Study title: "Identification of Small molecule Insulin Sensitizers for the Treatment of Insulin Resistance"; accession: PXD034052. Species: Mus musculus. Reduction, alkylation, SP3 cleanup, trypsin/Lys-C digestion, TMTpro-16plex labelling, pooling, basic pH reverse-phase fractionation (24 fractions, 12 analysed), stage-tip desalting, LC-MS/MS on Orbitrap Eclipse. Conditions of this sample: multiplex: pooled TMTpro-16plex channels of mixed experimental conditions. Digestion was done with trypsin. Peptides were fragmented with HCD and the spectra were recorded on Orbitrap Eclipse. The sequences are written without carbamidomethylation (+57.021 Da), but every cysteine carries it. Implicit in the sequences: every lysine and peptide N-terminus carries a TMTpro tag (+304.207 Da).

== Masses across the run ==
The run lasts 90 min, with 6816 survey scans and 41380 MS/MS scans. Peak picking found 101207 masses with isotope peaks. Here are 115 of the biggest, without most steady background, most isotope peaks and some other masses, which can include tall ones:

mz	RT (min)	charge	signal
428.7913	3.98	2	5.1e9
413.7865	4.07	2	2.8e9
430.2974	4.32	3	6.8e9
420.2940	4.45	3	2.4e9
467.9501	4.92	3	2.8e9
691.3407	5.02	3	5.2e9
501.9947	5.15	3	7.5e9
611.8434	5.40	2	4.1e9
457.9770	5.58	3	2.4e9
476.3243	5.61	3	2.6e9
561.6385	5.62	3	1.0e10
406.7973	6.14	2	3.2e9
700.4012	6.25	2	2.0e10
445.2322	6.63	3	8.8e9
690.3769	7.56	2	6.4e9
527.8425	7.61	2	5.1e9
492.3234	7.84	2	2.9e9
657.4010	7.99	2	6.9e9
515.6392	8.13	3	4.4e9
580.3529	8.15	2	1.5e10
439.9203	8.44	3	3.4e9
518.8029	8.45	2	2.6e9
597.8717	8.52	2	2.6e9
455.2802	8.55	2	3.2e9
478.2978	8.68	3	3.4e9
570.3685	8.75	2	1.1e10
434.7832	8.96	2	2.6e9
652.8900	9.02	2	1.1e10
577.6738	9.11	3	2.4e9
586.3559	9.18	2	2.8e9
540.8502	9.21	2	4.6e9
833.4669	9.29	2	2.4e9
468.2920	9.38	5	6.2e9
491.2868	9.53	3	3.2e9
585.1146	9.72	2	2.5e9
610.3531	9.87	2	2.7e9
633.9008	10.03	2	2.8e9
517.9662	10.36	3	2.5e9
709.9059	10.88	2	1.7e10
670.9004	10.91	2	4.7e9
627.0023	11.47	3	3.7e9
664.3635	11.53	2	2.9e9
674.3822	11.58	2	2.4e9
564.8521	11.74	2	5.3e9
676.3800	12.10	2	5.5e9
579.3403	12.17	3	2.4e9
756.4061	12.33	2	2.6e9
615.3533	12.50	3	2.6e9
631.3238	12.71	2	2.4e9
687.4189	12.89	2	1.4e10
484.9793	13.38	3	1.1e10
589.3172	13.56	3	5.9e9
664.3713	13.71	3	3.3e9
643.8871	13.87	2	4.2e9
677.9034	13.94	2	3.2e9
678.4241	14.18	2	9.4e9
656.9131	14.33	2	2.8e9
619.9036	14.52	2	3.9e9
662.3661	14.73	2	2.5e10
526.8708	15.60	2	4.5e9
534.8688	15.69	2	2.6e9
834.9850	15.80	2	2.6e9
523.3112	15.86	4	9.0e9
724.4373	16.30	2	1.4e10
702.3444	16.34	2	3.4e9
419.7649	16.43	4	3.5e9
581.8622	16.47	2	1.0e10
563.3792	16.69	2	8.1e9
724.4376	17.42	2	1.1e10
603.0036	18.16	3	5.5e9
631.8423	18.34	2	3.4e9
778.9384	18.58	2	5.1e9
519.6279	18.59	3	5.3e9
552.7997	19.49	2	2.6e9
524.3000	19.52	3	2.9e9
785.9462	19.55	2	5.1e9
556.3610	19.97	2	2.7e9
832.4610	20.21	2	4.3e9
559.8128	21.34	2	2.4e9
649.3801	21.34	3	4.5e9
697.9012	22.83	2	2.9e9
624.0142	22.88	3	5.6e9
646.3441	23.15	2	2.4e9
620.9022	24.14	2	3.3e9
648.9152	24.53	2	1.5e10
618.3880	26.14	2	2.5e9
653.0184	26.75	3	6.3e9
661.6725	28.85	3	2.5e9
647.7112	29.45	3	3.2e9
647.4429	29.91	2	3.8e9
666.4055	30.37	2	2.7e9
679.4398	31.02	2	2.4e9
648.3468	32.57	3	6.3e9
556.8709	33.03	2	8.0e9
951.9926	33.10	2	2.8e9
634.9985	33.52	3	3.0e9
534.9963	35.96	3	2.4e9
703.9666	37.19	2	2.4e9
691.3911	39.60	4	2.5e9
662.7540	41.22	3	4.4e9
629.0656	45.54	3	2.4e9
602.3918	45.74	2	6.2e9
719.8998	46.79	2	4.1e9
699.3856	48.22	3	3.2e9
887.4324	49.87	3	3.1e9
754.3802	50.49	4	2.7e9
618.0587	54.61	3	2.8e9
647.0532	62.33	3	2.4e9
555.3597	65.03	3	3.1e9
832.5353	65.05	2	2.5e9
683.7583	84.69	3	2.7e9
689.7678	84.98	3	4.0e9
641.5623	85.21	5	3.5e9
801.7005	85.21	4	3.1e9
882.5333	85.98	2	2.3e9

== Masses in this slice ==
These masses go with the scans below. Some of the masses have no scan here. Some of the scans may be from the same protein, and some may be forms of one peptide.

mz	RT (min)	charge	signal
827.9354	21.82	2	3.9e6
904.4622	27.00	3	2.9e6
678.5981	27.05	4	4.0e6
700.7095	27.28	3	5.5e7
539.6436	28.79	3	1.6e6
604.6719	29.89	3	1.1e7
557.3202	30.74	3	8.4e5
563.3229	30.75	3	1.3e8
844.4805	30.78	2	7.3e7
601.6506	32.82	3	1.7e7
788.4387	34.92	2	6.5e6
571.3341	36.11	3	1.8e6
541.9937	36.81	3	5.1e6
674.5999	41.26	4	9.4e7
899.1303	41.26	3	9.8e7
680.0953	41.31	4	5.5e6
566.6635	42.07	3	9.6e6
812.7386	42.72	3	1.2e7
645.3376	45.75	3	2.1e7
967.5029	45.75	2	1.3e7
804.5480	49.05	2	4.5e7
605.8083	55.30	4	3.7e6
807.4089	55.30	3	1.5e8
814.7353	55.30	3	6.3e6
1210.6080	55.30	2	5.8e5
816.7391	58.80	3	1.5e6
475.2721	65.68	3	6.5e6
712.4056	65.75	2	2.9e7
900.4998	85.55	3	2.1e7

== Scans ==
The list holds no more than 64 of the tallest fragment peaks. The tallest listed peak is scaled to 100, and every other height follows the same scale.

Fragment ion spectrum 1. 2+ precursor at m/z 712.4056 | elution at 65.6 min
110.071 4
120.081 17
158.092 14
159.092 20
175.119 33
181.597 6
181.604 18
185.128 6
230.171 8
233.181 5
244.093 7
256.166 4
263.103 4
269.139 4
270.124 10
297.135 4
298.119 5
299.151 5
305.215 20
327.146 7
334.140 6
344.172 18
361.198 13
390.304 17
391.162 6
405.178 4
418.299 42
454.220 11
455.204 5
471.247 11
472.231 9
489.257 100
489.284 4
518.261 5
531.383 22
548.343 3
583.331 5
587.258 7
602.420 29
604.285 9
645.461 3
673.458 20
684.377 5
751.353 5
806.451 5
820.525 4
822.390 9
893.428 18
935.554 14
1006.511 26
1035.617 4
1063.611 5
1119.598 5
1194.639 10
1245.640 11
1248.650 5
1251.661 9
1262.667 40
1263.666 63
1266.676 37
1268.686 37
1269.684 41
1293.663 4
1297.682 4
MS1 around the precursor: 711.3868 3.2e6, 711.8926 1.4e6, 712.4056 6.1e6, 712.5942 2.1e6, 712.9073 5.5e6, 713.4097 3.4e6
Top hit: LLAAFDQWR
Estimated probability: 99%
Next best: none close
From: Dihydropyrimidinase-related protein 2 (Dpysl2, O08553)
Identified fragments: 120.081 = imm(F), 158.092 = y1-NH3, 159.092 = imm(W), 175.119 = y1, 185.128 = LA internal, 244.093 = DQ internal, 256.166 = LAA internal, 263.103 = FD internal, 305.215 = tag ion, 334.140 = AFD internal, 344.172 = y2-NH3, 361.198 = y2, 390.304 = a1, 391.162 = FDQ internal, 405.178 = AAFD internal, 418.299 = b1, 471.247 = y3-H2O, 472.231 = y3-NH3, 489.257 = y3, 531.383 = b2, 587.258 = y4-NH3, 602.420 = b3, 604.285 = y4, 645.461 = a4, 673.458 = b4, 751.353 = y5, 820.525 = b5, 822.390 = y6, 893.428 = y7, 935.554 = b6, 1006.511 = y8, 1035.617 = a7, 1063.611 = b7

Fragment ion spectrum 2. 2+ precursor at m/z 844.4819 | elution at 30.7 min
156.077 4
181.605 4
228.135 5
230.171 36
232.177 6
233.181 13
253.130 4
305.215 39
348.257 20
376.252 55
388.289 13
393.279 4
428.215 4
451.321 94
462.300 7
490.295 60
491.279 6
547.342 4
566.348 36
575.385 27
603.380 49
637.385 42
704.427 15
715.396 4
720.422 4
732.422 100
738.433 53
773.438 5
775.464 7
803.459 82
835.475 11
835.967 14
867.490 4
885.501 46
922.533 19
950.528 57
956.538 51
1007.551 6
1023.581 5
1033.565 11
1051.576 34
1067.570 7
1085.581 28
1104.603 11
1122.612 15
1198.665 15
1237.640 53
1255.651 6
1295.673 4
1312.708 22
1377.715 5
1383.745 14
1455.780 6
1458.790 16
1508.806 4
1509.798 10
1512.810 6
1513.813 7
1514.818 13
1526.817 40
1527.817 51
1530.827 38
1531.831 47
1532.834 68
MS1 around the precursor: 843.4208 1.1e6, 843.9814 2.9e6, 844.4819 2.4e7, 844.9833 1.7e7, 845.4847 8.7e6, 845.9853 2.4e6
Top hit: ANLEAFTADK
Estimated probability: 99%
Next best: none close
From: Kinesin-1 heavy chain (Kif5b, Q61768)
Identified fragments: 228.135 = NL internal, 305.215 = tag ion, 348.257 = a1, 376.252 = b1, 428.215 = NLEA internal, 451.321 = y1, 462.300 = a2, 490.295 = b2, 566.348 = y2, 575.385 = a3, 603.380 = b3, 637.385 = y3, 704.427 = a4, 715.396 = b4-NH3, 720.422 = y4-H2O, 732.422 = b4, 738.433 = y4, 775.464 = a5, 803.459 = b5, 835.475 = parent-H2O^2, 835.967 = parent-NH3^2, 867.490 = y5-H2O, 885.501 = y5, 922.533 = a6, 950.528 = b6, 956.538 = y6, 1023.581 = a7, 1033.565 = b7-H2O, 1051.576 = b7, 1067.570 = y7-H2O, 1085.581 = y7, 1104.603 = b8-H2O, 1122.612 = b8, 1198.665 = y8, 1237.640 = b9, 1295.673 = y9-NH3, 1312.708 = y9

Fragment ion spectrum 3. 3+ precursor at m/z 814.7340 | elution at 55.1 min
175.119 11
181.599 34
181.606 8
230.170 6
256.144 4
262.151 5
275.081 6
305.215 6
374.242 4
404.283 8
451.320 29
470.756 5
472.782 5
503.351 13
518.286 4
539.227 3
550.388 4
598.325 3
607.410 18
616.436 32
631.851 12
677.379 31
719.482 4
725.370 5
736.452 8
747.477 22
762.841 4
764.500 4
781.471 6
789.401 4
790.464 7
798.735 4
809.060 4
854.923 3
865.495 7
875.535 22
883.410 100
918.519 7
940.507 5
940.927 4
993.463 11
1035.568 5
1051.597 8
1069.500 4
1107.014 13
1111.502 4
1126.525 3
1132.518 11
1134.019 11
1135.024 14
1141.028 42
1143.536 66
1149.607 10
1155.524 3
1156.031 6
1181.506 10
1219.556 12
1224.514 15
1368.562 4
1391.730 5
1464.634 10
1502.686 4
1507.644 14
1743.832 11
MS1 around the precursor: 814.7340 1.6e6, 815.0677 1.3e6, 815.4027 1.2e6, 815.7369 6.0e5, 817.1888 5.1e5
Top hit: not identified

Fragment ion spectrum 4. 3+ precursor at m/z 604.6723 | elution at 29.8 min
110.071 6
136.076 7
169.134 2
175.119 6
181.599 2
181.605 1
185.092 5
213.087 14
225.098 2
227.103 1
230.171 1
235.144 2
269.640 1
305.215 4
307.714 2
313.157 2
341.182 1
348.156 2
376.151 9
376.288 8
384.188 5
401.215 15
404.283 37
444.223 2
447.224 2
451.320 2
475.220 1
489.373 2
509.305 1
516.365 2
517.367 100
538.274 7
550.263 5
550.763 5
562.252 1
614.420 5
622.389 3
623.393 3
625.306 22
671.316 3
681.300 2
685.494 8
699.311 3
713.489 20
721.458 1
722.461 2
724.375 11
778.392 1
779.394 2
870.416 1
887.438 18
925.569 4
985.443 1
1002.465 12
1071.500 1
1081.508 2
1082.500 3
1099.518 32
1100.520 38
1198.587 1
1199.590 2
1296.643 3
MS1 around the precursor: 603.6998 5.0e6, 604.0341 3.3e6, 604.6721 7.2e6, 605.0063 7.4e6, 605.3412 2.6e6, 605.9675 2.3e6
Top hit: VLPVPDYVSHPER
Estimated probability: 99%
Next best: none close
From: U5 small nuclear ribonucleoprotein TSSC4 (Tssc4, Q9JHE7)
Identified fragments: 110.071 = imm(H), 136.076 = imm(Y), 175.119 = y1, 185.092 = PD-CO internal, 213.087 = PD internal, 225.098 = SH internal, 227.103 = PE internal, 269.640 = y4^2, 305.215 = tag ion, 313.157 = y5^2, 376.151 = PDY internal, 376.288 = a1, 384.188 = y3-NH3, 401.215 = y3, 404.283 = b1, 444.223 = y7^2, 475.220 = VPDY internal, 489.373 = a2, 517.367 = b2, 538.274 = y4, 550.263 = y9^2, 550.763 = y9^2 isotope, 562.252 = PDYVS internal, 614.420 = b3, 625.306 = y5, 685.494 = a4, 699.311 = PDYVSH internal, 713.489 = b4, 724.375 = y6, 870.416 = y7-NH3, 887.438 = y7, 925.569 = b6, 985.443 = y8-NH3, 1002.465 = y8, 1081.508 = y9-H2O, 1082.500 = y9-NH3, 1099.518 = y9, 1100.520 = y9 isotope, 1198.587 = y10

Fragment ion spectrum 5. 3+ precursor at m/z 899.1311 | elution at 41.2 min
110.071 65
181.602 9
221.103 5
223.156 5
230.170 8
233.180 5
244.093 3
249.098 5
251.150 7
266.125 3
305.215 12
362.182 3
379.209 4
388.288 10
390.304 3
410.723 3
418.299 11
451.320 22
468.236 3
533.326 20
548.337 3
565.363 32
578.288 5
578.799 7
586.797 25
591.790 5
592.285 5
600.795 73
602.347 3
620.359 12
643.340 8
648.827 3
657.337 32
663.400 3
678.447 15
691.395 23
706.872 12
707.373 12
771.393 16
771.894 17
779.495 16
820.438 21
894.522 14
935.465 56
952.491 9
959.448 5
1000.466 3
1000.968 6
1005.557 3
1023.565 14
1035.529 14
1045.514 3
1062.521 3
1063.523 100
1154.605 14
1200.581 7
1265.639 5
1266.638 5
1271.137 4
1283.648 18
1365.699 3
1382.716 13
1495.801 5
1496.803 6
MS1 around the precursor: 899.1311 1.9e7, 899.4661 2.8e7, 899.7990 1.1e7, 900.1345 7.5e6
Top hit: LDSAEDQHLVEMEDTLNK
Estimated probability: 99%
Next best: none close
From: CAP-Gly domain-containing linker protein 1 (Clip1, Q922J3)
Identified fragments: 110.071 = imm(H), 223.156 = HL-CO internal, 244.093 = DQ internal, 251.150 = HL internal, 266.125 = QH internal, 305.215 = tag ion, 379.209 = QHL internal, 390.304 = a1, 418.299 = b1, 451.320 = y1, 533.326 = b2, 548.337 = y2-NH3, 565.363 = y2, 591.790 = b8-H2O^2, 592.285 = b8-NH3^2, 600.795 = b8^2, 602.347 = b3-H2O, 620.359 = b3, 648.827 = b9-NH3^2, 657.337 = b9^2, 663.400 = a4, 678.447 = y3, 691.395 = b4, 706.872 = b10^2, 707.373 = b10^2 isotope, 771.393 = b11^2, 771.894 = b11^2 isotope, 779.495 = y4, 820.438 = b5, 894.522 = y5, 935.465 = b6, 1000.466 = b15-H2O^2, 1000.968 = b15-NH3^2, 1005.557 = y6-H2O, 1023.565 = y6, 1035.529 = a7, 1045.514 = b7-H2O, 1063.523 = b7, 1154.605 = y7, 1200.581 = b8, 1265.639 = y8-H2O, 1266.638 = y8-H2O isotope, 1283.648 = y8, 1365.699 = y9-NH3, 1382.716 = y9, 1495.801 = y10, 1496.803 = y10 isotope

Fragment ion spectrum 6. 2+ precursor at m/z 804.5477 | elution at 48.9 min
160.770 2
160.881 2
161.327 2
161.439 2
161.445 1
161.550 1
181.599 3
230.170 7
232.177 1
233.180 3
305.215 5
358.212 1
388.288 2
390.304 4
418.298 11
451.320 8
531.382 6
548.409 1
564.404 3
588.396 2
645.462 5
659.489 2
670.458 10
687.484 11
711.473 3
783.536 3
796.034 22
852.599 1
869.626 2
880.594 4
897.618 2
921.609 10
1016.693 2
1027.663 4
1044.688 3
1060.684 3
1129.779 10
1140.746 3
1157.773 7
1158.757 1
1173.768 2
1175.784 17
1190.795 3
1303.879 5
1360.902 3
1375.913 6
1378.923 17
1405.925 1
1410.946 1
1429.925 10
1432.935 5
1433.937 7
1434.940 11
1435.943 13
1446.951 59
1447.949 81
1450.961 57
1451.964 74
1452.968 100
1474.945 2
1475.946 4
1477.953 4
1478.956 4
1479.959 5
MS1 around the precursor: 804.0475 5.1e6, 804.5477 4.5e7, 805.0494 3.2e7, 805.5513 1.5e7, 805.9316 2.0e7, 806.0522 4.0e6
Top hit: IIRPIFLK
Estimated probability: 50%
Next best: LLRPLFIK 50%
The sequence fits with Ile and with Leu.
From: Mucin 16 (Muc16, A0A140LJ72)
Identified fragments (best match): 305.215 = tag ion, 390.304 = a1, 418.298 = b1, 451.320 = y1, 531.382 = b2, 564.404 = y2, 659.489 = a3, 670.458 = b3-NH3, 687.484 = b3, 711.473 = y3, 796.034 = parent-NH3^2, 869.626 = a5, 880.594 = b5-NH3, 897.618 = b5, 921.609 = y5, 1016.693 = a6, 1027.663 = b6-NH3, 1044.688 = b6, 1060.684 = y6-NH3, 1129.779 = a7, 1140.746 = b7-NH3, 1157.773 = b7, 1173.768 = y7-NH3, 1190.795 = y7

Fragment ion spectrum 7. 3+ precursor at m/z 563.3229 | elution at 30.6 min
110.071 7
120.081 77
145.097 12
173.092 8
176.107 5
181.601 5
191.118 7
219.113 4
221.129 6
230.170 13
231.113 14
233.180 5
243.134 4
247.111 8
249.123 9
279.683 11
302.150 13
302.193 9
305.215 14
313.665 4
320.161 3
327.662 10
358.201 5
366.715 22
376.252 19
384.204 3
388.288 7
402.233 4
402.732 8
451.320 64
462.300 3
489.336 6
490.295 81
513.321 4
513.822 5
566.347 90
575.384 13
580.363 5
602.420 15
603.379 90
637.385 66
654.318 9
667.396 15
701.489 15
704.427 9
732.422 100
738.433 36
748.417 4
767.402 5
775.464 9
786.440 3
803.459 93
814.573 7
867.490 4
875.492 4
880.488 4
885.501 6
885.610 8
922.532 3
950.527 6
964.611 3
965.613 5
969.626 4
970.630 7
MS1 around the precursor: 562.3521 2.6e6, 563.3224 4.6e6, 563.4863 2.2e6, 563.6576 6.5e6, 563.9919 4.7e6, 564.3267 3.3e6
Same neutral mass as scan 2, at another charge and at about the same time. Recurring here: scan 2's b4, b5, b6, y1, y2, y3, y4 and y5.
Top hit: ANLEAFTADK
Estimated probability: 99%
Next best: none close
From: Kinesin-1 heavy chain (Kif5b, Q61768)
Identified fragments: 120.081 = imm(F), 145.097 = TA-CO internal, 173.092 = TA internal, 191.118 = AF-CO internal, 219.113 = AF internal, 221.129 = FT-CO internal, 231.113 = FT-H2O internal, 243.134 = LE internal, 249.123 = FT internal, 302.150 = AFT-H2O internal, 305.215 = tag ion, 320.161 = AFT internal, 376.252 = b1, 451.320 = y1, 462.300 = a2, 490.295 = b2, 566.347 = y2, 575.384 = a3, 603.379 = b3, 637.385 = y3, 704.427 = a4, 732.422 = b4, 738.433 = y4, 775.464 = a5, 803.459 = b5, 867.490 = y5-H2O, 885.501 = y5, 922.532 = a6, 950.527 = b6
Probable co-eluting peptide: ALIVLAHSEK (3+, m/z 563.69): 489.336 = b2, 580.363 = y2, 602.420 = b3, 667.396 = y3, 701.489 = b4, 814.573 = b5, 875.492 = y5, 885.610 = b6

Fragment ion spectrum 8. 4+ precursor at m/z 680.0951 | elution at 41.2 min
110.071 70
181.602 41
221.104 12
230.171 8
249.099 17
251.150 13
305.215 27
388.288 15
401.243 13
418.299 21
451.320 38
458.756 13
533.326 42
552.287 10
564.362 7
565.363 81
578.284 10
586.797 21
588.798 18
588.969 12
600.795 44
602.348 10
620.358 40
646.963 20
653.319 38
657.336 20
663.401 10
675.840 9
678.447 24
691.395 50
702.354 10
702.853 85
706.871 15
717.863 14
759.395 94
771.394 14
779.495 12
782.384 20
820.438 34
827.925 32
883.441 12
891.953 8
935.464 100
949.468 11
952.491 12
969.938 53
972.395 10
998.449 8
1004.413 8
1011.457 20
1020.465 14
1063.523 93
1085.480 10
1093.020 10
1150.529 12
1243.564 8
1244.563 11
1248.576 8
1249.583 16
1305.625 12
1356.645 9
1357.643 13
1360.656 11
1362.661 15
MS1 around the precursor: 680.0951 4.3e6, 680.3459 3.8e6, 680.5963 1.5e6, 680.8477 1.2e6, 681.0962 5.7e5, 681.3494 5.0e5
Against scan 5, the neutral mass is about 21.98 Da heavier. Shared peaks include scan 5's b8^2, b9^2, b10^2, b11^2, y1, y2, y3 and y4. Moved by the same mass: that scan's y8 to 1305.625.
Top hit: LDSAEDQHLVEMEDTLNK with a sodium ion in place of a proton (+21.982 Da) (unlocalised)
Estimated probability: 90%
Next best: none close
From: CAP-Gly domain-containing linker protein 1 (Clip1, Q922J3)
Identified fragments: 110.071 = imm(H), 251.150 = HL internal, 305.215 = tag ion, 418.299 = b1, 451.320 = y1, 458.756 = y5^2, 533.326 = b2, 552.287 = y11^3, 565.363 = y2, 588.798 = y7^2, 600.795 = b8^2, 602.348 = b3-H2O, 620.358 = b3, 653.319 = y8^2, 657.336 = b9^2, 663.401 = a4, 675.840 = parent-NH3^4, 678.447 = y3, 691.395 = b4, 702.853 = y9^2, 706.871 = b10^2, 759.395 = y10^2, 771.394 = b11^2, 779.495 = y4, 820.438 = b5, 827.925 = y11^2, 883.441 = y12-NH3^2, 891.953 = y12^2, 935.464 = b6, 949.468 = y13^2, 969.938 = b14^2, 1011.457 = b15-H2O^2, 1020.465 = b15^2, 1063.523 = b7, 1093.020 = y16^2, 1150.529 = y17^2, 1305.625 = y8

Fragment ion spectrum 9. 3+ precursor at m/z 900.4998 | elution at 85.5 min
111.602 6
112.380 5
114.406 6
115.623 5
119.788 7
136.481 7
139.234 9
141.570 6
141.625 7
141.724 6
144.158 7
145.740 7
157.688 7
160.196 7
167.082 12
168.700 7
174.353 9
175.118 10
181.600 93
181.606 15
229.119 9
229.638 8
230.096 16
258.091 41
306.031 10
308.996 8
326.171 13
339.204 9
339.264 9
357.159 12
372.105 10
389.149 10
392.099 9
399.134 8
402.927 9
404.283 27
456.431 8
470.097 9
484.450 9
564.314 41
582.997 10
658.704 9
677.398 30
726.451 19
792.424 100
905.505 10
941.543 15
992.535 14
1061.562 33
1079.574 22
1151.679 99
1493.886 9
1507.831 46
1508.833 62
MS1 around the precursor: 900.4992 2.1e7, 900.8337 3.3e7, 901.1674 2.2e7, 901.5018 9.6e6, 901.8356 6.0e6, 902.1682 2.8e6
Top hit: VCLDLSSLPCVPLSQPVELLR
Estimated probability: 99%
Next best: none close
From: Protein arginine N-methyltransferase 9 (Prmt9, Q3U3W5)
Identified fragments: 175.118 = y1, 229.119 = LD internal, 230.096 = PC-CO internal, 258.091 = PC internal, 326.171 = PVE internal, 357.159 = PCV internal, 389.149 = CLD internal, 404.283 = b1, 564.314 = b2, 677.398 = b3, 726.451 = y6, 792.424 = b4, 905.505 = b5, 941.543 = y8, 992.535 = b6, 1061.562 = b7-H2O, 1079.574 = b7, 1151.679 = y10, 1507.831 = y13, 1508.833 = y13 isotope

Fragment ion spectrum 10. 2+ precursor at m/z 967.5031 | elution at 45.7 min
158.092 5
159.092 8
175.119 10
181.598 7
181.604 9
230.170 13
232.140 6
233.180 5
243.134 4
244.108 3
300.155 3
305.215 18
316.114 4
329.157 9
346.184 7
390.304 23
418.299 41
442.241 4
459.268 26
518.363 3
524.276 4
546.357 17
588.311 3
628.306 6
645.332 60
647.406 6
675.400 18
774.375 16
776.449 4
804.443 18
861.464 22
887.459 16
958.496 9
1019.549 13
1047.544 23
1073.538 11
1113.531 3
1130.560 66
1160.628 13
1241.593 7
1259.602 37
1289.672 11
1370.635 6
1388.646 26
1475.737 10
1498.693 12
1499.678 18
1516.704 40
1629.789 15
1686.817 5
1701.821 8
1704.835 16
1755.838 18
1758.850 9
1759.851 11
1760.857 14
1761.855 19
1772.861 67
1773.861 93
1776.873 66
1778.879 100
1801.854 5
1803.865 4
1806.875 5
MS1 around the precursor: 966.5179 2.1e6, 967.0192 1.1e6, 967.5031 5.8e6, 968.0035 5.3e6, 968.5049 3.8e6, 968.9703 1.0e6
Top hit: LQEEGWLEGELNGR
Estimated probability: 99%
Next best: none close
From: CD2-associated protein (Cd2ap, Q9JLQ0)
Identified fragments: 158.092 = y1-NH3, 159.092 = imm(W), 175.119 = y1, 232.140 = y2, 243.134 = LE internal, 244.108 = GW internal, 300.155 = LEG internal, 305.215 = tag ion, 316.114 = EEG internal, 329.157 = y3-NH3, 346.184 = y3, 390.304 = a1, 418.299 = b1, 442.241 = y4-NH3, 459.268 = y4, 518.363 = a2, 546.357 = b2, 588.311 = y5, 628.306 = y6-NH3, 645.332 = y6, 647.406 = a3, 675.400 = b3, 774.375 = y7, 776.449 = a4, 804.443 = b4, 861.464 = b5, 887.459 = y8, 958.496 = parent-H2O^2, 1019.549 = a6, 1047.544 = b6, 1073.538 = y9, 1113.531 = y10-NH3, 1130.560 = y10, 1160.628 = b7, 1241.593 = y11-H2O, 1259.602 = y11, 1289.672 = b8, 1370.635 = y12-H2O, 1388.646 = y12, 1475.737 = b10, 1498.693 = y13-H2O, 1499.678 = y13-NH3, 1516.704 = y13

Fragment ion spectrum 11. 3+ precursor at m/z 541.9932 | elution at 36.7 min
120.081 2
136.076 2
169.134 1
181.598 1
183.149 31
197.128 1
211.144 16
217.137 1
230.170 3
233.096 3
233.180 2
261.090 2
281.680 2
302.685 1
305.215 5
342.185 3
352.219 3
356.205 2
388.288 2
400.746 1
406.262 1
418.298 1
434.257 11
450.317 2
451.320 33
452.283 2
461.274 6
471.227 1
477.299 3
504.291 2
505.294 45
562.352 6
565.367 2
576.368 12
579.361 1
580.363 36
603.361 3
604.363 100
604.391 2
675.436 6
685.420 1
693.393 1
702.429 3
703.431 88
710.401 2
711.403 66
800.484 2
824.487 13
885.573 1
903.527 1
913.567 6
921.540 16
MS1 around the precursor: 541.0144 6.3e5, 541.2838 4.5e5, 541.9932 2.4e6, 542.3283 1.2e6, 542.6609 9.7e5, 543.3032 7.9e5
Top hit: EAVVPIMEK
Estimated probability: 99%
Next best: none close
From: Lysosomal thioesterase PPT2 (Ppt2, O35448)
Identified fragments: 169.134 = VP-CO internal, 183.149 = PI-CO internal, 197.128 = VP internal, 211.144 = PI internal, 233.096 = ME-CO internal, 261.090 = ME internal, 281.680 = y2-H2O^2, 305.215 = tag ion, 342.185 = PIM internal, 356.205 = y3^2, 406.262 = a1, 434.257 = b1, 451.320 = y1, 461.274 = y5^2, 471.227 = PIME internal, 477.299 = a2, 505.294 = b2, 562.352 = y2-H2O, 576.368 = a3, 580.363 = y2, 604.363 = b3, 675.436 = a4, 685.420 = b4-H2O, 693.393 = y3-H2O, 703.431 = b4, 711.403 = y3, 800.484 = b5, 824.487 = y4, 885.573 = a6, 903.527 = y5-H2O, 913.567 = b6, 921.540 = y5

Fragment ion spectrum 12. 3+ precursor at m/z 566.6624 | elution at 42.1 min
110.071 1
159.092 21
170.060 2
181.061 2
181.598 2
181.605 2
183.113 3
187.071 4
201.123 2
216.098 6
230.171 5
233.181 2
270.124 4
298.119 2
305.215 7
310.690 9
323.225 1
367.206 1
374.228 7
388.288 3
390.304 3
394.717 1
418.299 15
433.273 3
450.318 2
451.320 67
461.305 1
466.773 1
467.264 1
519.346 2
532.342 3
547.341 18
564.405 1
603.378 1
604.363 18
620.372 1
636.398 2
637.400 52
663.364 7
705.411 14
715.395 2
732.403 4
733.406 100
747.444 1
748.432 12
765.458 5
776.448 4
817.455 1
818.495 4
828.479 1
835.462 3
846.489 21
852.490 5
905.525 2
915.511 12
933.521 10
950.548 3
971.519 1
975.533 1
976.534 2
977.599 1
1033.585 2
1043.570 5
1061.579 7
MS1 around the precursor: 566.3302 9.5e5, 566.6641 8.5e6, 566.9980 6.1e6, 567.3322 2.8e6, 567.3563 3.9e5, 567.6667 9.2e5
Top hit: LEGELSQWK
Estimated probability: 99%
Next best: none close
From: Coiled-coil domain-containing protein 102A (Ccdc102a, Q3TMW1)
Identified fragments: 159.092 = imm(W), 183.113 = LS-H2O internal, 187.071 = EG internal, 201.123 = LS internal, 216.098 = SQ internal, 305.215 = tag ion, 310.690 = y2-NH3^2, 390.304 = a1, 418.299 = b1, 451.320 = y1, 519.346 = a2, 547.341 = b2, 604.363 = b3, 620.372 = y2-NH3, 637.400 = y2, 705.411 = a4, 715.395 = b4-H2O, 733.406 = b4, 747.444 = y3-H2O, 748.432 = y3-NH3, 765.458 = y3, 818.495 = a5, 828.479 = b5-H2O, 835.462 = y4-NH3, 846.489 = b5, 852.490 = y4, 905.525 = a6, 915.511 = b6-H2O, 933.521 = b6, 1033.585 = a7, 1043.570 = b7-H2O, 1061.579 = b7

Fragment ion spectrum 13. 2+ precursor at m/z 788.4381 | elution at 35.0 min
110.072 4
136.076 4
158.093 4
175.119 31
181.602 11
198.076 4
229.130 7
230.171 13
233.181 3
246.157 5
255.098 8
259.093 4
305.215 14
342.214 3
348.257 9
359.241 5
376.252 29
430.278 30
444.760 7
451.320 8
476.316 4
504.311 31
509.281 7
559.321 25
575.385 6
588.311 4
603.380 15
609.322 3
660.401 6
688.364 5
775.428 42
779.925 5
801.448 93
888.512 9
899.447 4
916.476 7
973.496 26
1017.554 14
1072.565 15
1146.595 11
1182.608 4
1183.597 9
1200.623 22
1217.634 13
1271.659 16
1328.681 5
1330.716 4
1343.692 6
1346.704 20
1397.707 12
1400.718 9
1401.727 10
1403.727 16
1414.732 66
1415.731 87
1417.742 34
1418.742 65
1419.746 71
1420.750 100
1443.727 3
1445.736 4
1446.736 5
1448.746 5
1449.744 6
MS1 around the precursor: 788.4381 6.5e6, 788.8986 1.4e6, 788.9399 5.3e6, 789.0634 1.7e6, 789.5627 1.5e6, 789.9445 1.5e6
Top hit: AQVGDLEEALAR
Estimated probability: 99%
Next best: none close
From: Coiled-coil domain-containing protein 102A (Ccdc102a, Q3TMW1)
Identified fragments: 158.093 = y1-NH3, 175.119 = y1, 229.130 = y2-NH3, 246.157 = y2, 259.093 = EE internal, 305.215 = tag ion, 342.214 = y3-NH3, 348.257 = a1, 359.241 = y3, 376.252 = b1, 430.278 = y4, 476.316 = a2, 504.311 = b2, 559.321 = y5, 575.385 = a3, 603.380 = b3, 660.401 = b4, 688.364 = y6, 775.428 = b5, 779.925 = parent-NH3^2, 801.448 = y7, 888.512 = b6, 899.447 = y8-NH3, 916.476 = y8, 973.496 = y9, 1017.554 = b7, 1072.565 = y10, 1146.595 = b8, 1182.608 = y11-H2O, 1183.597 = y11-NH3, 1200.623 = y11, 1217.634 = b9, 1330.716 = b10

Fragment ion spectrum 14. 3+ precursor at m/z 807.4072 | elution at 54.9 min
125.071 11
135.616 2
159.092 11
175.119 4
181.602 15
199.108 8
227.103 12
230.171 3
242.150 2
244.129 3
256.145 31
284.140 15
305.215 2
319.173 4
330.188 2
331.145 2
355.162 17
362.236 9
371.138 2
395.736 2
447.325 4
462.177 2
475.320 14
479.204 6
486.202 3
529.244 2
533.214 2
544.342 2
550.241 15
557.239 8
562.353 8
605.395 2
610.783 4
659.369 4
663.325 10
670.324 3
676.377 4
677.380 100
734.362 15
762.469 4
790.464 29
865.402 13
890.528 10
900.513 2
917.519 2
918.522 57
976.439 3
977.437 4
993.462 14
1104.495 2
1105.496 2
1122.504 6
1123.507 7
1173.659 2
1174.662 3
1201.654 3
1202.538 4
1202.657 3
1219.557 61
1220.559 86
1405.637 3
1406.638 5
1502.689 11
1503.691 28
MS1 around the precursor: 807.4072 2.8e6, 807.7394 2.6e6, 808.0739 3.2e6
Top hit: GLSDLQPWPEQMAIACGSR
Estimated probability: 99%
Next best: none close
From: Dolichyl-phosphate beta-glucosyltransferase (Alg5, Q9DB25)
Identified fragments: 159.092 = imm(W), 175.119 = y1, 199.108 = PE-CO internal, 227.103 = PE internal, 242.150 = LQ internal, 256.145 = PW-CO internal, 284.140 = PW internal, 305.215 = tag ion, 319.173 = y3, 331.145 = QMA internal, 355.162 = PEQ internal, 362.236 = b1, 447.325 = a2, 462.177 = y4-NH3, 475.320 = b2, 479.204 = y4, 486.202 = PEQM internal, 533.214 = y5-NH3, 544.342 = b3-H2O, 550.241 = y5, 557.239 = PEQMA internal, 562.353 = b3, 659.369 = b4-H2O, 663.325 = y6, 670.324 = PEQMAI internal, 677.380 = b4, 734.362 = y7, 762.469 = a5, 790.464 = b5, 865.402 = y8, 890.528 = a6, 900.513 = b6-H2O, 918.522 = b6, 976.439 = y9-NH3, 977.437 = y9-NH3 isotope, 993.462 = y9, 1104.495 = y10-H2O, 1122.504 = y10, 1123.507 = y10 isotope, 1173.659 = a8, 1174.662 = a8 isotope, 1201.654 = b8, 1202.538 = y11-NH3, 1202.657 = b8 isotope, 1219.557 = y11, 1220.559 = y11 isotope, 1405.637 = y12, 1406.638 = y12 isotope, 1502.689 = y13

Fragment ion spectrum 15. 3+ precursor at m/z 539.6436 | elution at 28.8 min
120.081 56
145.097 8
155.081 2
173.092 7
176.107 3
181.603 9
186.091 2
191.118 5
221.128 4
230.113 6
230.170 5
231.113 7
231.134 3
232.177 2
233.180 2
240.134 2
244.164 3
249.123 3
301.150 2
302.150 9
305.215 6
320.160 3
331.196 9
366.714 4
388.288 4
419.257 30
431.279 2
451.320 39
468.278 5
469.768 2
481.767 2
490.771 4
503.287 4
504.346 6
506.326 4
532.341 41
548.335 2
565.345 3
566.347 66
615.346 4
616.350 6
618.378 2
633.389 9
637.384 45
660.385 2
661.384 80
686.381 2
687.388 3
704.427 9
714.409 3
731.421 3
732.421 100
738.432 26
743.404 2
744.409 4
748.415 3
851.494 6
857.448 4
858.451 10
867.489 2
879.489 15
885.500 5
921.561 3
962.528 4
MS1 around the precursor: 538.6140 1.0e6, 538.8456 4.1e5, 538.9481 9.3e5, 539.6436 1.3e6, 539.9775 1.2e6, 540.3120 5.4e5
Compared with scan 7, the neutral mass is about 71.04 Da lighter. Recurring here: scan 7's y1, y2, y3, y4 and y5. Shifted by that mass: that scan's b2 to 419.257 (b1 here), b3 to 532.341 (b2 here), b4 to 661.384 (b3 here), b5 to 732.421 (b4 here), b6 to 879.489 (b5 here).
Top hit: NLEAFTADK
Estimated probability: 99%
Next best: none close
From: Kinesin-1 heavy chain (Kif5b, Q61768)
Identified fragments: 120.081 = imm(F), 145.097 = TA-CO internal, 155.081 = TA-H2O internal, 173.092 = TA internal, 221.128 = FT-CO internal, 231.113 = FT-H2O internal, 249.123 = FT internal, 302.150 = AFT-H2O internal, 305.215 = tag ion, 320.160 = AFT internal, 419.257 = b1, 451.320 = y1, 469.768 = y6-H2O^2, 504.346 = a2, 532.341 = b2, 548.335 = y2-H2O, 566.347 = y2, 633.389 = a3, 637.384 = y3, 661.384 = b3, 704.427 = a4, 714.409 = b4-H2O, 732.421 = b4, 738.432 = y4, 851.494 = a5, 867.489 = y5-H2O, 879.489 = b5, 885.500 = y5, 962.528 = b6-H2O

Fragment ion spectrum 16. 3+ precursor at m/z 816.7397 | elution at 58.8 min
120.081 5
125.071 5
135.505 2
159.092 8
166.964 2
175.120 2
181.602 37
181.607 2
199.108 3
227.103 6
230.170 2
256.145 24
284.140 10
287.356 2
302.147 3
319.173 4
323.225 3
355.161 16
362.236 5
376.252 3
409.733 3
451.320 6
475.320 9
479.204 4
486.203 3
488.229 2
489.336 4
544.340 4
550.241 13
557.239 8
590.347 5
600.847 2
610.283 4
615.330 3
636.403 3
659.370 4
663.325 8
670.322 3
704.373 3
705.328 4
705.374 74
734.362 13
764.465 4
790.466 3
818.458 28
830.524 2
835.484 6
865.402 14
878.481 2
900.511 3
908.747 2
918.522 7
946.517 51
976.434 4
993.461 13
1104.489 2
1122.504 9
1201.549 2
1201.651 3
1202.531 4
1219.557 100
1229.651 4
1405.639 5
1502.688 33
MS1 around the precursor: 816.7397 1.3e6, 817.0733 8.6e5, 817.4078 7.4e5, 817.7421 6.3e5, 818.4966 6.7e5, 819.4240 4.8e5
Compared with scan 14, the neutral mass is about 28.00 Da heavier. Shared peaks include that scan's y6, y7, y8, y9, y10, y11, y12 and y13. Moved by the same mass: that scan's b3 to 590.347, b4 to 705.374, b5 to 818.458, b6 to 946.517, b8 to 1229.651.
Top hit: GLS[Formyl]DLQPWPEQMAIACGSR
Estimated probability: 90%
Next best: none close
From: Dolichyl-phosphate beta-glucosyltransferase (Alg5, Q9DB25)
Identified fragments: 159.092 = imm(W), 175.120 = y1, 199.108 = PE-CO internal, 227.103 = PE internal, 256.145 = PW-CO internal, 284.140 = PW internal, 302.147 = y3-NH3, 319.173 = y3, 355.161 = PEQ internal, 362.236 = b1, 475.320 = b2, 479.204 = y4, 486.203 = PEQM internal, 488.229 = y9-H2O^2, 550.241 = y5, 557.239 = PEQMA internal, 590.347 = b3, 610.283 = y11^2, 663.325 = y6, 670.322 = PEQMAI internal, 705.374 = b4, 734.362 = y7, 790.466 = a5, 818.458 = b5, 865.402 = y8, 918.522 = a6, 946.517 = b6, 976.434 = y9-NH3, 993.461 = y9, 1104.489 = y10-H2O, 1122.504 = y10, 1201.549 = y11-H2O, 1201.651 = a8, 1202.531 = y11-NH3, 1219.557 = y11, 1229.651 = b8, 1405.639 = y12, 1502.688 = y13

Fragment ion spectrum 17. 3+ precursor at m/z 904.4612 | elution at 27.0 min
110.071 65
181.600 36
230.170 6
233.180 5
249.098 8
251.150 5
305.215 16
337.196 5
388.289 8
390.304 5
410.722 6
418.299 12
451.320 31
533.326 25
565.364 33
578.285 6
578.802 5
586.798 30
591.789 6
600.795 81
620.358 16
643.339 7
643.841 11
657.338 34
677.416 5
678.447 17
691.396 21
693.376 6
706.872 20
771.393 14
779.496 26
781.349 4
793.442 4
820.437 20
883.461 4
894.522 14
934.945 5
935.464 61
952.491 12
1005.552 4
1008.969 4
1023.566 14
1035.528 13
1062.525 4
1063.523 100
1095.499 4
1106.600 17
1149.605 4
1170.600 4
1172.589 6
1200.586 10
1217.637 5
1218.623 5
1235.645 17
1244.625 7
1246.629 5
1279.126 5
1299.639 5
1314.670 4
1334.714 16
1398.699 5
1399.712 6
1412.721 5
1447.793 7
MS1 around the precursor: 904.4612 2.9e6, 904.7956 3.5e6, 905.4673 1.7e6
Relative to scan 5, this peptide measures about 15.99 Da heavier. Recurring here: that scan's b10^2, b11^2, y1, y2, y3, y4, y5 and y6. Shifted by that mass: scan 5's y7 to 1170.600, y8 to 1299.639.
Top hit: LDSAEDQHLVEM[Oxidation]EDTLNK
Estimated probability: 99%
Next best: none close
From: CAP-Gly domain-containing linker protein 1 (Clip1, Q922J3)
Identified fragments: 110.071 = imm(H), 251.150 = HL internal, 305.215 = tag ion, 390.304 = a1, 418.299 = b1, 451.320 = y1, 533.326 = b2, 565.364 = y2, 591.789 = b8-H2O^2, 600.795 = b8^2, 620.358 = b3, 657.338 = b9^2, 678.447 = y3, 691.396 = b4, 706.872 = b10^2, 771.393 = b11^2, 779.496 = y4, 820.437 = b5, 894.522 = y5, 935.464 = b6, 1005.552 = y6-H2O, 1023.566 = y6, 1035.528 = a7, 1063.523 = b7, 1106.600 = y7-CH4SO, 1170.600 = y7, 1172.589 = a8, 1200.586 = b8, 1235.645 = y8-CH4SO, 1299.639 = y8, 1334.714 = y9-CH4SO, 1447.793 = y10-CH4SO

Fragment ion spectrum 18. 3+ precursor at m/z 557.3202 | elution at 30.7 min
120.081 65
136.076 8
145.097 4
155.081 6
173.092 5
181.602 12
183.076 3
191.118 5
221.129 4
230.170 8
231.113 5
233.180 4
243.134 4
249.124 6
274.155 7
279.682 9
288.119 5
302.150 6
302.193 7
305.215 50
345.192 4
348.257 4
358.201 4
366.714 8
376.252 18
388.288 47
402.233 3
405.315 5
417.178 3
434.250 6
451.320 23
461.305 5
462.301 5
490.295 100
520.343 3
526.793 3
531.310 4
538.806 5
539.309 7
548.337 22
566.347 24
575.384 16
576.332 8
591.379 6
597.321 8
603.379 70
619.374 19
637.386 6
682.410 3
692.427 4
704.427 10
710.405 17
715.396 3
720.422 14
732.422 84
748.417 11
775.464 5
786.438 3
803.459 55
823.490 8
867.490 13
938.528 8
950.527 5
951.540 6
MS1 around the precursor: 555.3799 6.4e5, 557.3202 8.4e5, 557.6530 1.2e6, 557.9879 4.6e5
Top hit: not identified

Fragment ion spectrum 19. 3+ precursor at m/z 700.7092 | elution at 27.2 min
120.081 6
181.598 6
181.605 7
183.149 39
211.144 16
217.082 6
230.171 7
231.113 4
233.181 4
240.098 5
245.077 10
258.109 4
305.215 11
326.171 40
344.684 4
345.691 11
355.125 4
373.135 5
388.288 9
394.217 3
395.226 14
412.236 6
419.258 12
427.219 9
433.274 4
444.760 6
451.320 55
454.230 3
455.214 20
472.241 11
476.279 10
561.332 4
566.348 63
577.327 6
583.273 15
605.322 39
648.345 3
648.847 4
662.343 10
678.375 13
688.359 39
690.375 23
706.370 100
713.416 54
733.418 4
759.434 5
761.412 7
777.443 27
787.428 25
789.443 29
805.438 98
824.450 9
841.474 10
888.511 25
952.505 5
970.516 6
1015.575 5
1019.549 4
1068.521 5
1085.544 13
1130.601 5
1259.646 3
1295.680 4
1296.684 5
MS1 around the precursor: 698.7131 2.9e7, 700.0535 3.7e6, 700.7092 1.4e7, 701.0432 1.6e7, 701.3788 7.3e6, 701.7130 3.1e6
Top hit: NGETVPIDEQFDK
Estimated probability: 99%
Next best: none close
From: Kinesin-1 heavy chain (Kif5b, Q61768)
Identified fragments: 120.081 = imm(F), 183.149 = PI-CO internal, 211.144 = PI internal, 217.082 = DE-CO internal, 240.098 = EQ-H2O internal, 245.077 = DE internal, 258.109 = EQ internal, 305.215 = tag ion, 326.171 = PID internal, 355.125 = DEQ-H2O internal, 373.135 = DEQ internal, 412.236 = y4-H2O^2, 419.258 = b1, 427.219 = ETVP internal, 451.320 = y1, 455.214 = PIDE internal, 476.279 = b2, 566.348 = y2, 577.327 = a3, 583.273 = PIDEQ internal, 605.322 = b3, 648.345 = y8^2, 648.847 = y8^2 isotope, 678.375 = a4, 688.359 = b4-H2O, 706.370 = b4, 713.416 = y3, 777.443 = a5, 787.428 = b5-H2O, 805.438 = b5, 824.450 = y4-NH3, 841.474 = y4, 952.505 = y5-H2O, 970.516 = y5, 1015.575 = b7, 1068.521 = y6-NH3, 1085.544 = y6, 1130.601 = b8, 1259.646 = b9, 1295.680 = y8, 1296.684 = y8 isotope

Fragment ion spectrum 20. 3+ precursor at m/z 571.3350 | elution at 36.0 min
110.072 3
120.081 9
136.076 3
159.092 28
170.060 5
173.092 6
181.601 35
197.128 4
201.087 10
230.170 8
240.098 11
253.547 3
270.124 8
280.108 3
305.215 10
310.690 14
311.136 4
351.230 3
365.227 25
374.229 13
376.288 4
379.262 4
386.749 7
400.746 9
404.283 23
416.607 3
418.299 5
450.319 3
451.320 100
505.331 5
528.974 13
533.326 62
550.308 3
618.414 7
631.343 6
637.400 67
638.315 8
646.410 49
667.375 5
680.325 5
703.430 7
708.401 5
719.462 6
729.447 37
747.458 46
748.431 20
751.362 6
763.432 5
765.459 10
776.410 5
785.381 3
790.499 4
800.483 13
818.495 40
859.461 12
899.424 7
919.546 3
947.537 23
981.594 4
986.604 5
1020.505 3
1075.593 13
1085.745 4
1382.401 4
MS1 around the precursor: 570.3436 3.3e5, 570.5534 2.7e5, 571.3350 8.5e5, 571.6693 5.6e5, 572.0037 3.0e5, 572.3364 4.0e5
Top hit: VELTAEQWK
Estimated probability: 99%
Next best: none close
From: Kinesin-1 heavy chain (Kif5b, Q61768)
Identified fragments: 159.092 = imm(W), 173.092 = TA internal, 201.087 = AE internal, 305.215 = tag ion, 310.690 = y2-NH3^2, 376.288 = a1, 404.283 = b1, 451.320 = y1, 505.331 = a2, 533.326 = b2, 618.414 = a3, 637.400 = y2, 646.410 = b3, 719.462 = a4, 729.447 = b4-H2O, 747.458 = b4, 748.431 = y3-NH3, 765.459 = y3, 790.499 = a5, 800.483 = b5-H2O, 818.495 = b5, 919.546 = a6, 947.537 = b6, 1075.593 = b7

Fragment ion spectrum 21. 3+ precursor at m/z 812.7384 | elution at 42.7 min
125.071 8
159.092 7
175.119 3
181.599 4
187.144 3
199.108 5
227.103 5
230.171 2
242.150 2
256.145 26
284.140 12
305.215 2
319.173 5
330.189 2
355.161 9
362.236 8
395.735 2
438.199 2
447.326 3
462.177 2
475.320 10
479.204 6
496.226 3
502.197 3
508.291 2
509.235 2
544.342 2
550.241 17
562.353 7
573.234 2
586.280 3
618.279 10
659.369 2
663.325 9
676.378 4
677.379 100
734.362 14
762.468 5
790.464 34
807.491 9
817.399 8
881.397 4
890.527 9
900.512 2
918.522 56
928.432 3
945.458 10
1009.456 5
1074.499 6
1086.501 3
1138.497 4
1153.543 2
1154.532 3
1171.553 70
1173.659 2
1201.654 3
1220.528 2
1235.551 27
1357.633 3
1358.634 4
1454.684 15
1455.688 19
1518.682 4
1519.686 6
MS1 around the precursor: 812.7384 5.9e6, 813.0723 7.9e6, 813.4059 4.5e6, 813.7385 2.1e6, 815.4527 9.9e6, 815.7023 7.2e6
Against scan 14, the neutral mass is about 15.99 Da heavier. Shared peaks include that scan's b6, b8, y1, y3, y4, y5, y6 and y7. Shifted by that mass: scan 14's y8 to 881.397, y9 to 1009.456, y10 to 1138.497, y11 to 1235.551, y13 to 1518.682.
Top hit: GLSDLQPWPEQM[Oxidation]AIACGSR
Estimated probability: 99%
Next best: none close
From: Dolichyl-phosphate beta-glucosyltransferase (Alg5, Q9DB25)
Identified fragments: 159.092 = imm(W), 175.119 = y1, 199.108 = PE-CO internal, 227.103 = PE internal, 242.150 = LQ internal, 256.145 = PW-CO internal, 284.140 = PW internal, 305.215 = tag ion, 319.173 = y3, 355.161 = PEQ internal, 362.236 = b1, 447.326 = a2, 462.177 = y4-NH3, 475.320 = b2, 479.204 = y4, 496.226 = y9-H2O^2, 502.197 = PEQM[Oxidation] internal, 544.342 = b3-H2O, 550.241 = y5, 562.353 = b3, 573.234 = PEQM[Oxidation]A internal, 586.280 = y11-CH4SO^2, 618.279 = y11^2, 659.369 = b4-H2O, 663.325 = y6, 677.379 = b4, 734.362 = y7, 762.468 = a5, 790.464 = b5, 817.399 = y8-CH4SO, 881.397 = y8, 890.527 = a6, 900.512 = b6-H2O, 918.522 = b6, 945.458 = y9-CH4SO, 1009.456 = y9, 1074.499 = y10-CH4SO, 1138.497 = y10, 1171.553 = y11-CH4SO, 1173.659 = a8, 1201.654 = b8, 1235.551 = y11, 1357.633 = y12-CH4SO, 1358.634 = y12-CH4SO isotope, 1454.684 = y13-CH4SO, 1455.688 = y13-CH4SO isotope, 1518.682 = y13, 1519.686 = y13 isotope

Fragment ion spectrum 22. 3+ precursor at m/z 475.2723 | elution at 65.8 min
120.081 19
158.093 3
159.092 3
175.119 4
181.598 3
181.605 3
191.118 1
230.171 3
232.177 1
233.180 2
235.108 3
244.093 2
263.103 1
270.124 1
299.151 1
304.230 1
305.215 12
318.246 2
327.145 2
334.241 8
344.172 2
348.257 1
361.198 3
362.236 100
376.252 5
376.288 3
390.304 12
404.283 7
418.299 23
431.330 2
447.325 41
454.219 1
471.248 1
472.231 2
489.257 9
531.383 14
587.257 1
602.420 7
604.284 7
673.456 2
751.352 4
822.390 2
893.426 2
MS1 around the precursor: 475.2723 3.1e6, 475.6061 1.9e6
The same neutral mass as scan 1, in a different charge state and at about the same time. Recurring here: scan 1's b4, y1, y2, y3, y4, y5, y6 and y7.
Top hit: LLAAFDQWR
Estimated probability: 99%
Next best: none close
From: Dihydropyrimidinase-related protein 2 (Dpysl2, O08553)
Identified fragments: 120.081 = imm(F), 158.093 = y1-NH3, 159.092 = imm(W), 175.119 = y1, 305.215 = tag ion, 344.172 = y2-NH3, 361.198 = y2, 390.304 = a1, 418.299 = b1, 471.248 = y3-H2O, 472.231 = y3-NH3, 489.257 = y3, 531.383 = b2, 587.257 = y4-NH3, 602.420 = b3, 604.284 = y4, 673.456 = b4, 751.352 = y5, 822.390 = y6, 893.426 = y7

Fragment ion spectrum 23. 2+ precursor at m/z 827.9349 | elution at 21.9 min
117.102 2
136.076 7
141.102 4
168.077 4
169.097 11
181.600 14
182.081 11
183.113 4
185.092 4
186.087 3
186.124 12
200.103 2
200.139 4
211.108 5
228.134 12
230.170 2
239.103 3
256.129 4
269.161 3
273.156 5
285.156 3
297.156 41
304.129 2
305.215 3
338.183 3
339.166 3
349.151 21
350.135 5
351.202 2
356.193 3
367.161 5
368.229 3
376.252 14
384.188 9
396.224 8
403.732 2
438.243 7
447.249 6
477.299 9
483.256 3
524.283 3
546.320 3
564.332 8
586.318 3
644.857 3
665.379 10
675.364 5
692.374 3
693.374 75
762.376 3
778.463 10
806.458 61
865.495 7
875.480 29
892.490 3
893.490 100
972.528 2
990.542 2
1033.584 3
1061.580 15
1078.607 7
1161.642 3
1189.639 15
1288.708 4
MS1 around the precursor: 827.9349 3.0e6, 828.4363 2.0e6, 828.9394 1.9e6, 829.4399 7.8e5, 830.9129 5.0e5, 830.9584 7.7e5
Top hit: ATSEISPAQVQGY
Estimated probability: 99%
Next best: none close
From: Mitochondrial chaperone BCS1 (Bcs1l, Q9CZP5)
Identified fragments: 136.076 = imm(Y), 141.102 = PA-CO internal, 169.097 = PA internal, 182.081 = y1, 185.092 = SP internal, 186.087 = QG internal, 200.103 = AQ internal, 200.139 = QV-CO internal, 228.134 = QV internal, 239.103 = y2, 256.129 = SPA internal, 285.156 = VQG internal, 297.156 = PAQ internal, 305.215 = tag ion, 349.151 = y3-H2O, 350.135 = y3-NH3, 356.193 = QVQ internal, 367.161 = y3, 376.252 = b1, 384.188 = SPAQ internal, 396.224 = PAQV internal, 477.299 = b2, 524.283 = PAQVQ internal, 546.320 = b3-H2O, 564.332 = b3, 665.379 = a4, 675.364 = b4-H2O, 693.374 = b4, 762.376 = y7, 778.463 = a5, 806.458 = b5, 865.495 = a6, 875.480 = b6-H2O, 893.490 = b6, 972.528 = b7-H2O, 990.542 = b7, 1033.584 = a8, 1061.580 = b8, 1161.642 = a9, 1189.639 = b9, 1288.708 = b10

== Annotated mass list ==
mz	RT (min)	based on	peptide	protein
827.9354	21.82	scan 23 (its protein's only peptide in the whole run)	ATSEISPAQVQGY	Bcs1l (rests on one peptide)
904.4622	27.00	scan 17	LDSAEDQHLVEM[Oxidation]EDTLNK	Clip1
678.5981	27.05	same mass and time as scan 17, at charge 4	LDSAEDQHLVEM[Oxidation]EDTLNK	Clip1
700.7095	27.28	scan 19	NGETVPIDEQFDK	Kif5b
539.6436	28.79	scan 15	NLEAFTADK	Kif5b
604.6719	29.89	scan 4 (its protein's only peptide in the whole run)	VLPVPDYVSHPER	Tssc4 (rests on one peptide)
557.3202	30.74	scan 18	not assigned	-
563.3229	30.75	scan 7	ANLEAFTADK	Kif5b
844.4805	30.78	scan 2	ANLEAFTADK	Kif5b
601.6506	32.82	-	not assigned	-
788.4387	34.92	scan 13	AQVGDLEEALAR	Ccdc102a
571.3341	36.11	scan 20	VELTAEQWK	Kif5b
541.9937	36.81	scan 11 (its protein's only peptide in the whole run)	EAVVPIMEK	Ppt2 (rests on one peptide)
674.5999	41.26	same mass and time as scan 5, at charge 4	LDSAEDQHLVEMEDTLNK	Clip1
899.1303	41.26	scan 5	LDSAEDQHLVEMEDTLNK	Clip1
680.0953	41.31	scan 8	LDSAEDQHLVEMEDTLNK, carrying a sodium ion in place of a proton (+21.982 Da) at an undetermined site	Clip1
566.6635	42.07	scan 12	LEGELSQWK	Ccdc102a
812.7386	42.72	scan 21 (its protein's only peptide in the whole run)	GLSDLQPWPEQM[Oxidation]AIACGSR	Alg5 (rests on one peptide)
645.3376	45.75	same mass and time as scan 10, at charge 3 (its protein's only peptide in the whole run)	LQEEGWLEGELNGR	Cd2ap (rests on one peptide)
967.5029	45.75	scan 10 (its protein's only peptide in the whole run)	LQEEGWLEGELNGR	Cd2ap (rests on one peptide)
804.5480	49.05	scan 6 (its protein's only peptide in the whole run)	IIRPIFLK (I or L uncertain)	Muc16 (rests on one peptide)
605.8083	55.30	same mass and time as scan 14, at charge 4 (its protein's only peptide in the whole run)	GLSDLQPWPEQMAIACGSR	Alg5 (rests on one peptide)
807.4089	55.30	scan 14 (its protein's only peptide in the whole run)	GLSDLQPWPEQMAIACGSR	Alg5 (rests on one peptide)
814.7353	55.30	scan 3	not assigned	-
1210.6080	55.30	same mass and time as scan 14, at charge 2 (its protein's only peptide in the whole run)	GLSDLQPWPEQMAIACGSR	Alg5 (rests on one peptide)
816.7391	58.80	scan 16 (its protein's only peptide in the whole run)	GLS[Formyl]DLQPWPEQMAIACGSR	Alg5 (rests on one peptide)
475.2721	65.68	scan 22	LLAAFDQWR	Dpysl2
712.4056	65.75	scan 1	LLAAFDQWR	Dpysl2
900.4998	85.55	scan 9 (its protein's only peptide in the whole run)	VCLDLSSLPCVPLSQPVELLR	Prmt9 (rests on one peptide)

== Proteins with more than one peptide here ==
- Scans 2, 7, 15, 19 and 20: 4 peptides of Kinesin-1 heavy chain (Kif5b, Q61768). These scans cover residues 333-341, 370-382 and 385-394 of its 963 residues.
- Scans 12 and 13: 2 peptides of Coiled-coil domain-containing protein 102A (Ccdc102a, Q3TMW1). These scans cover residues 282-290 and 379-390 of its 549 residues.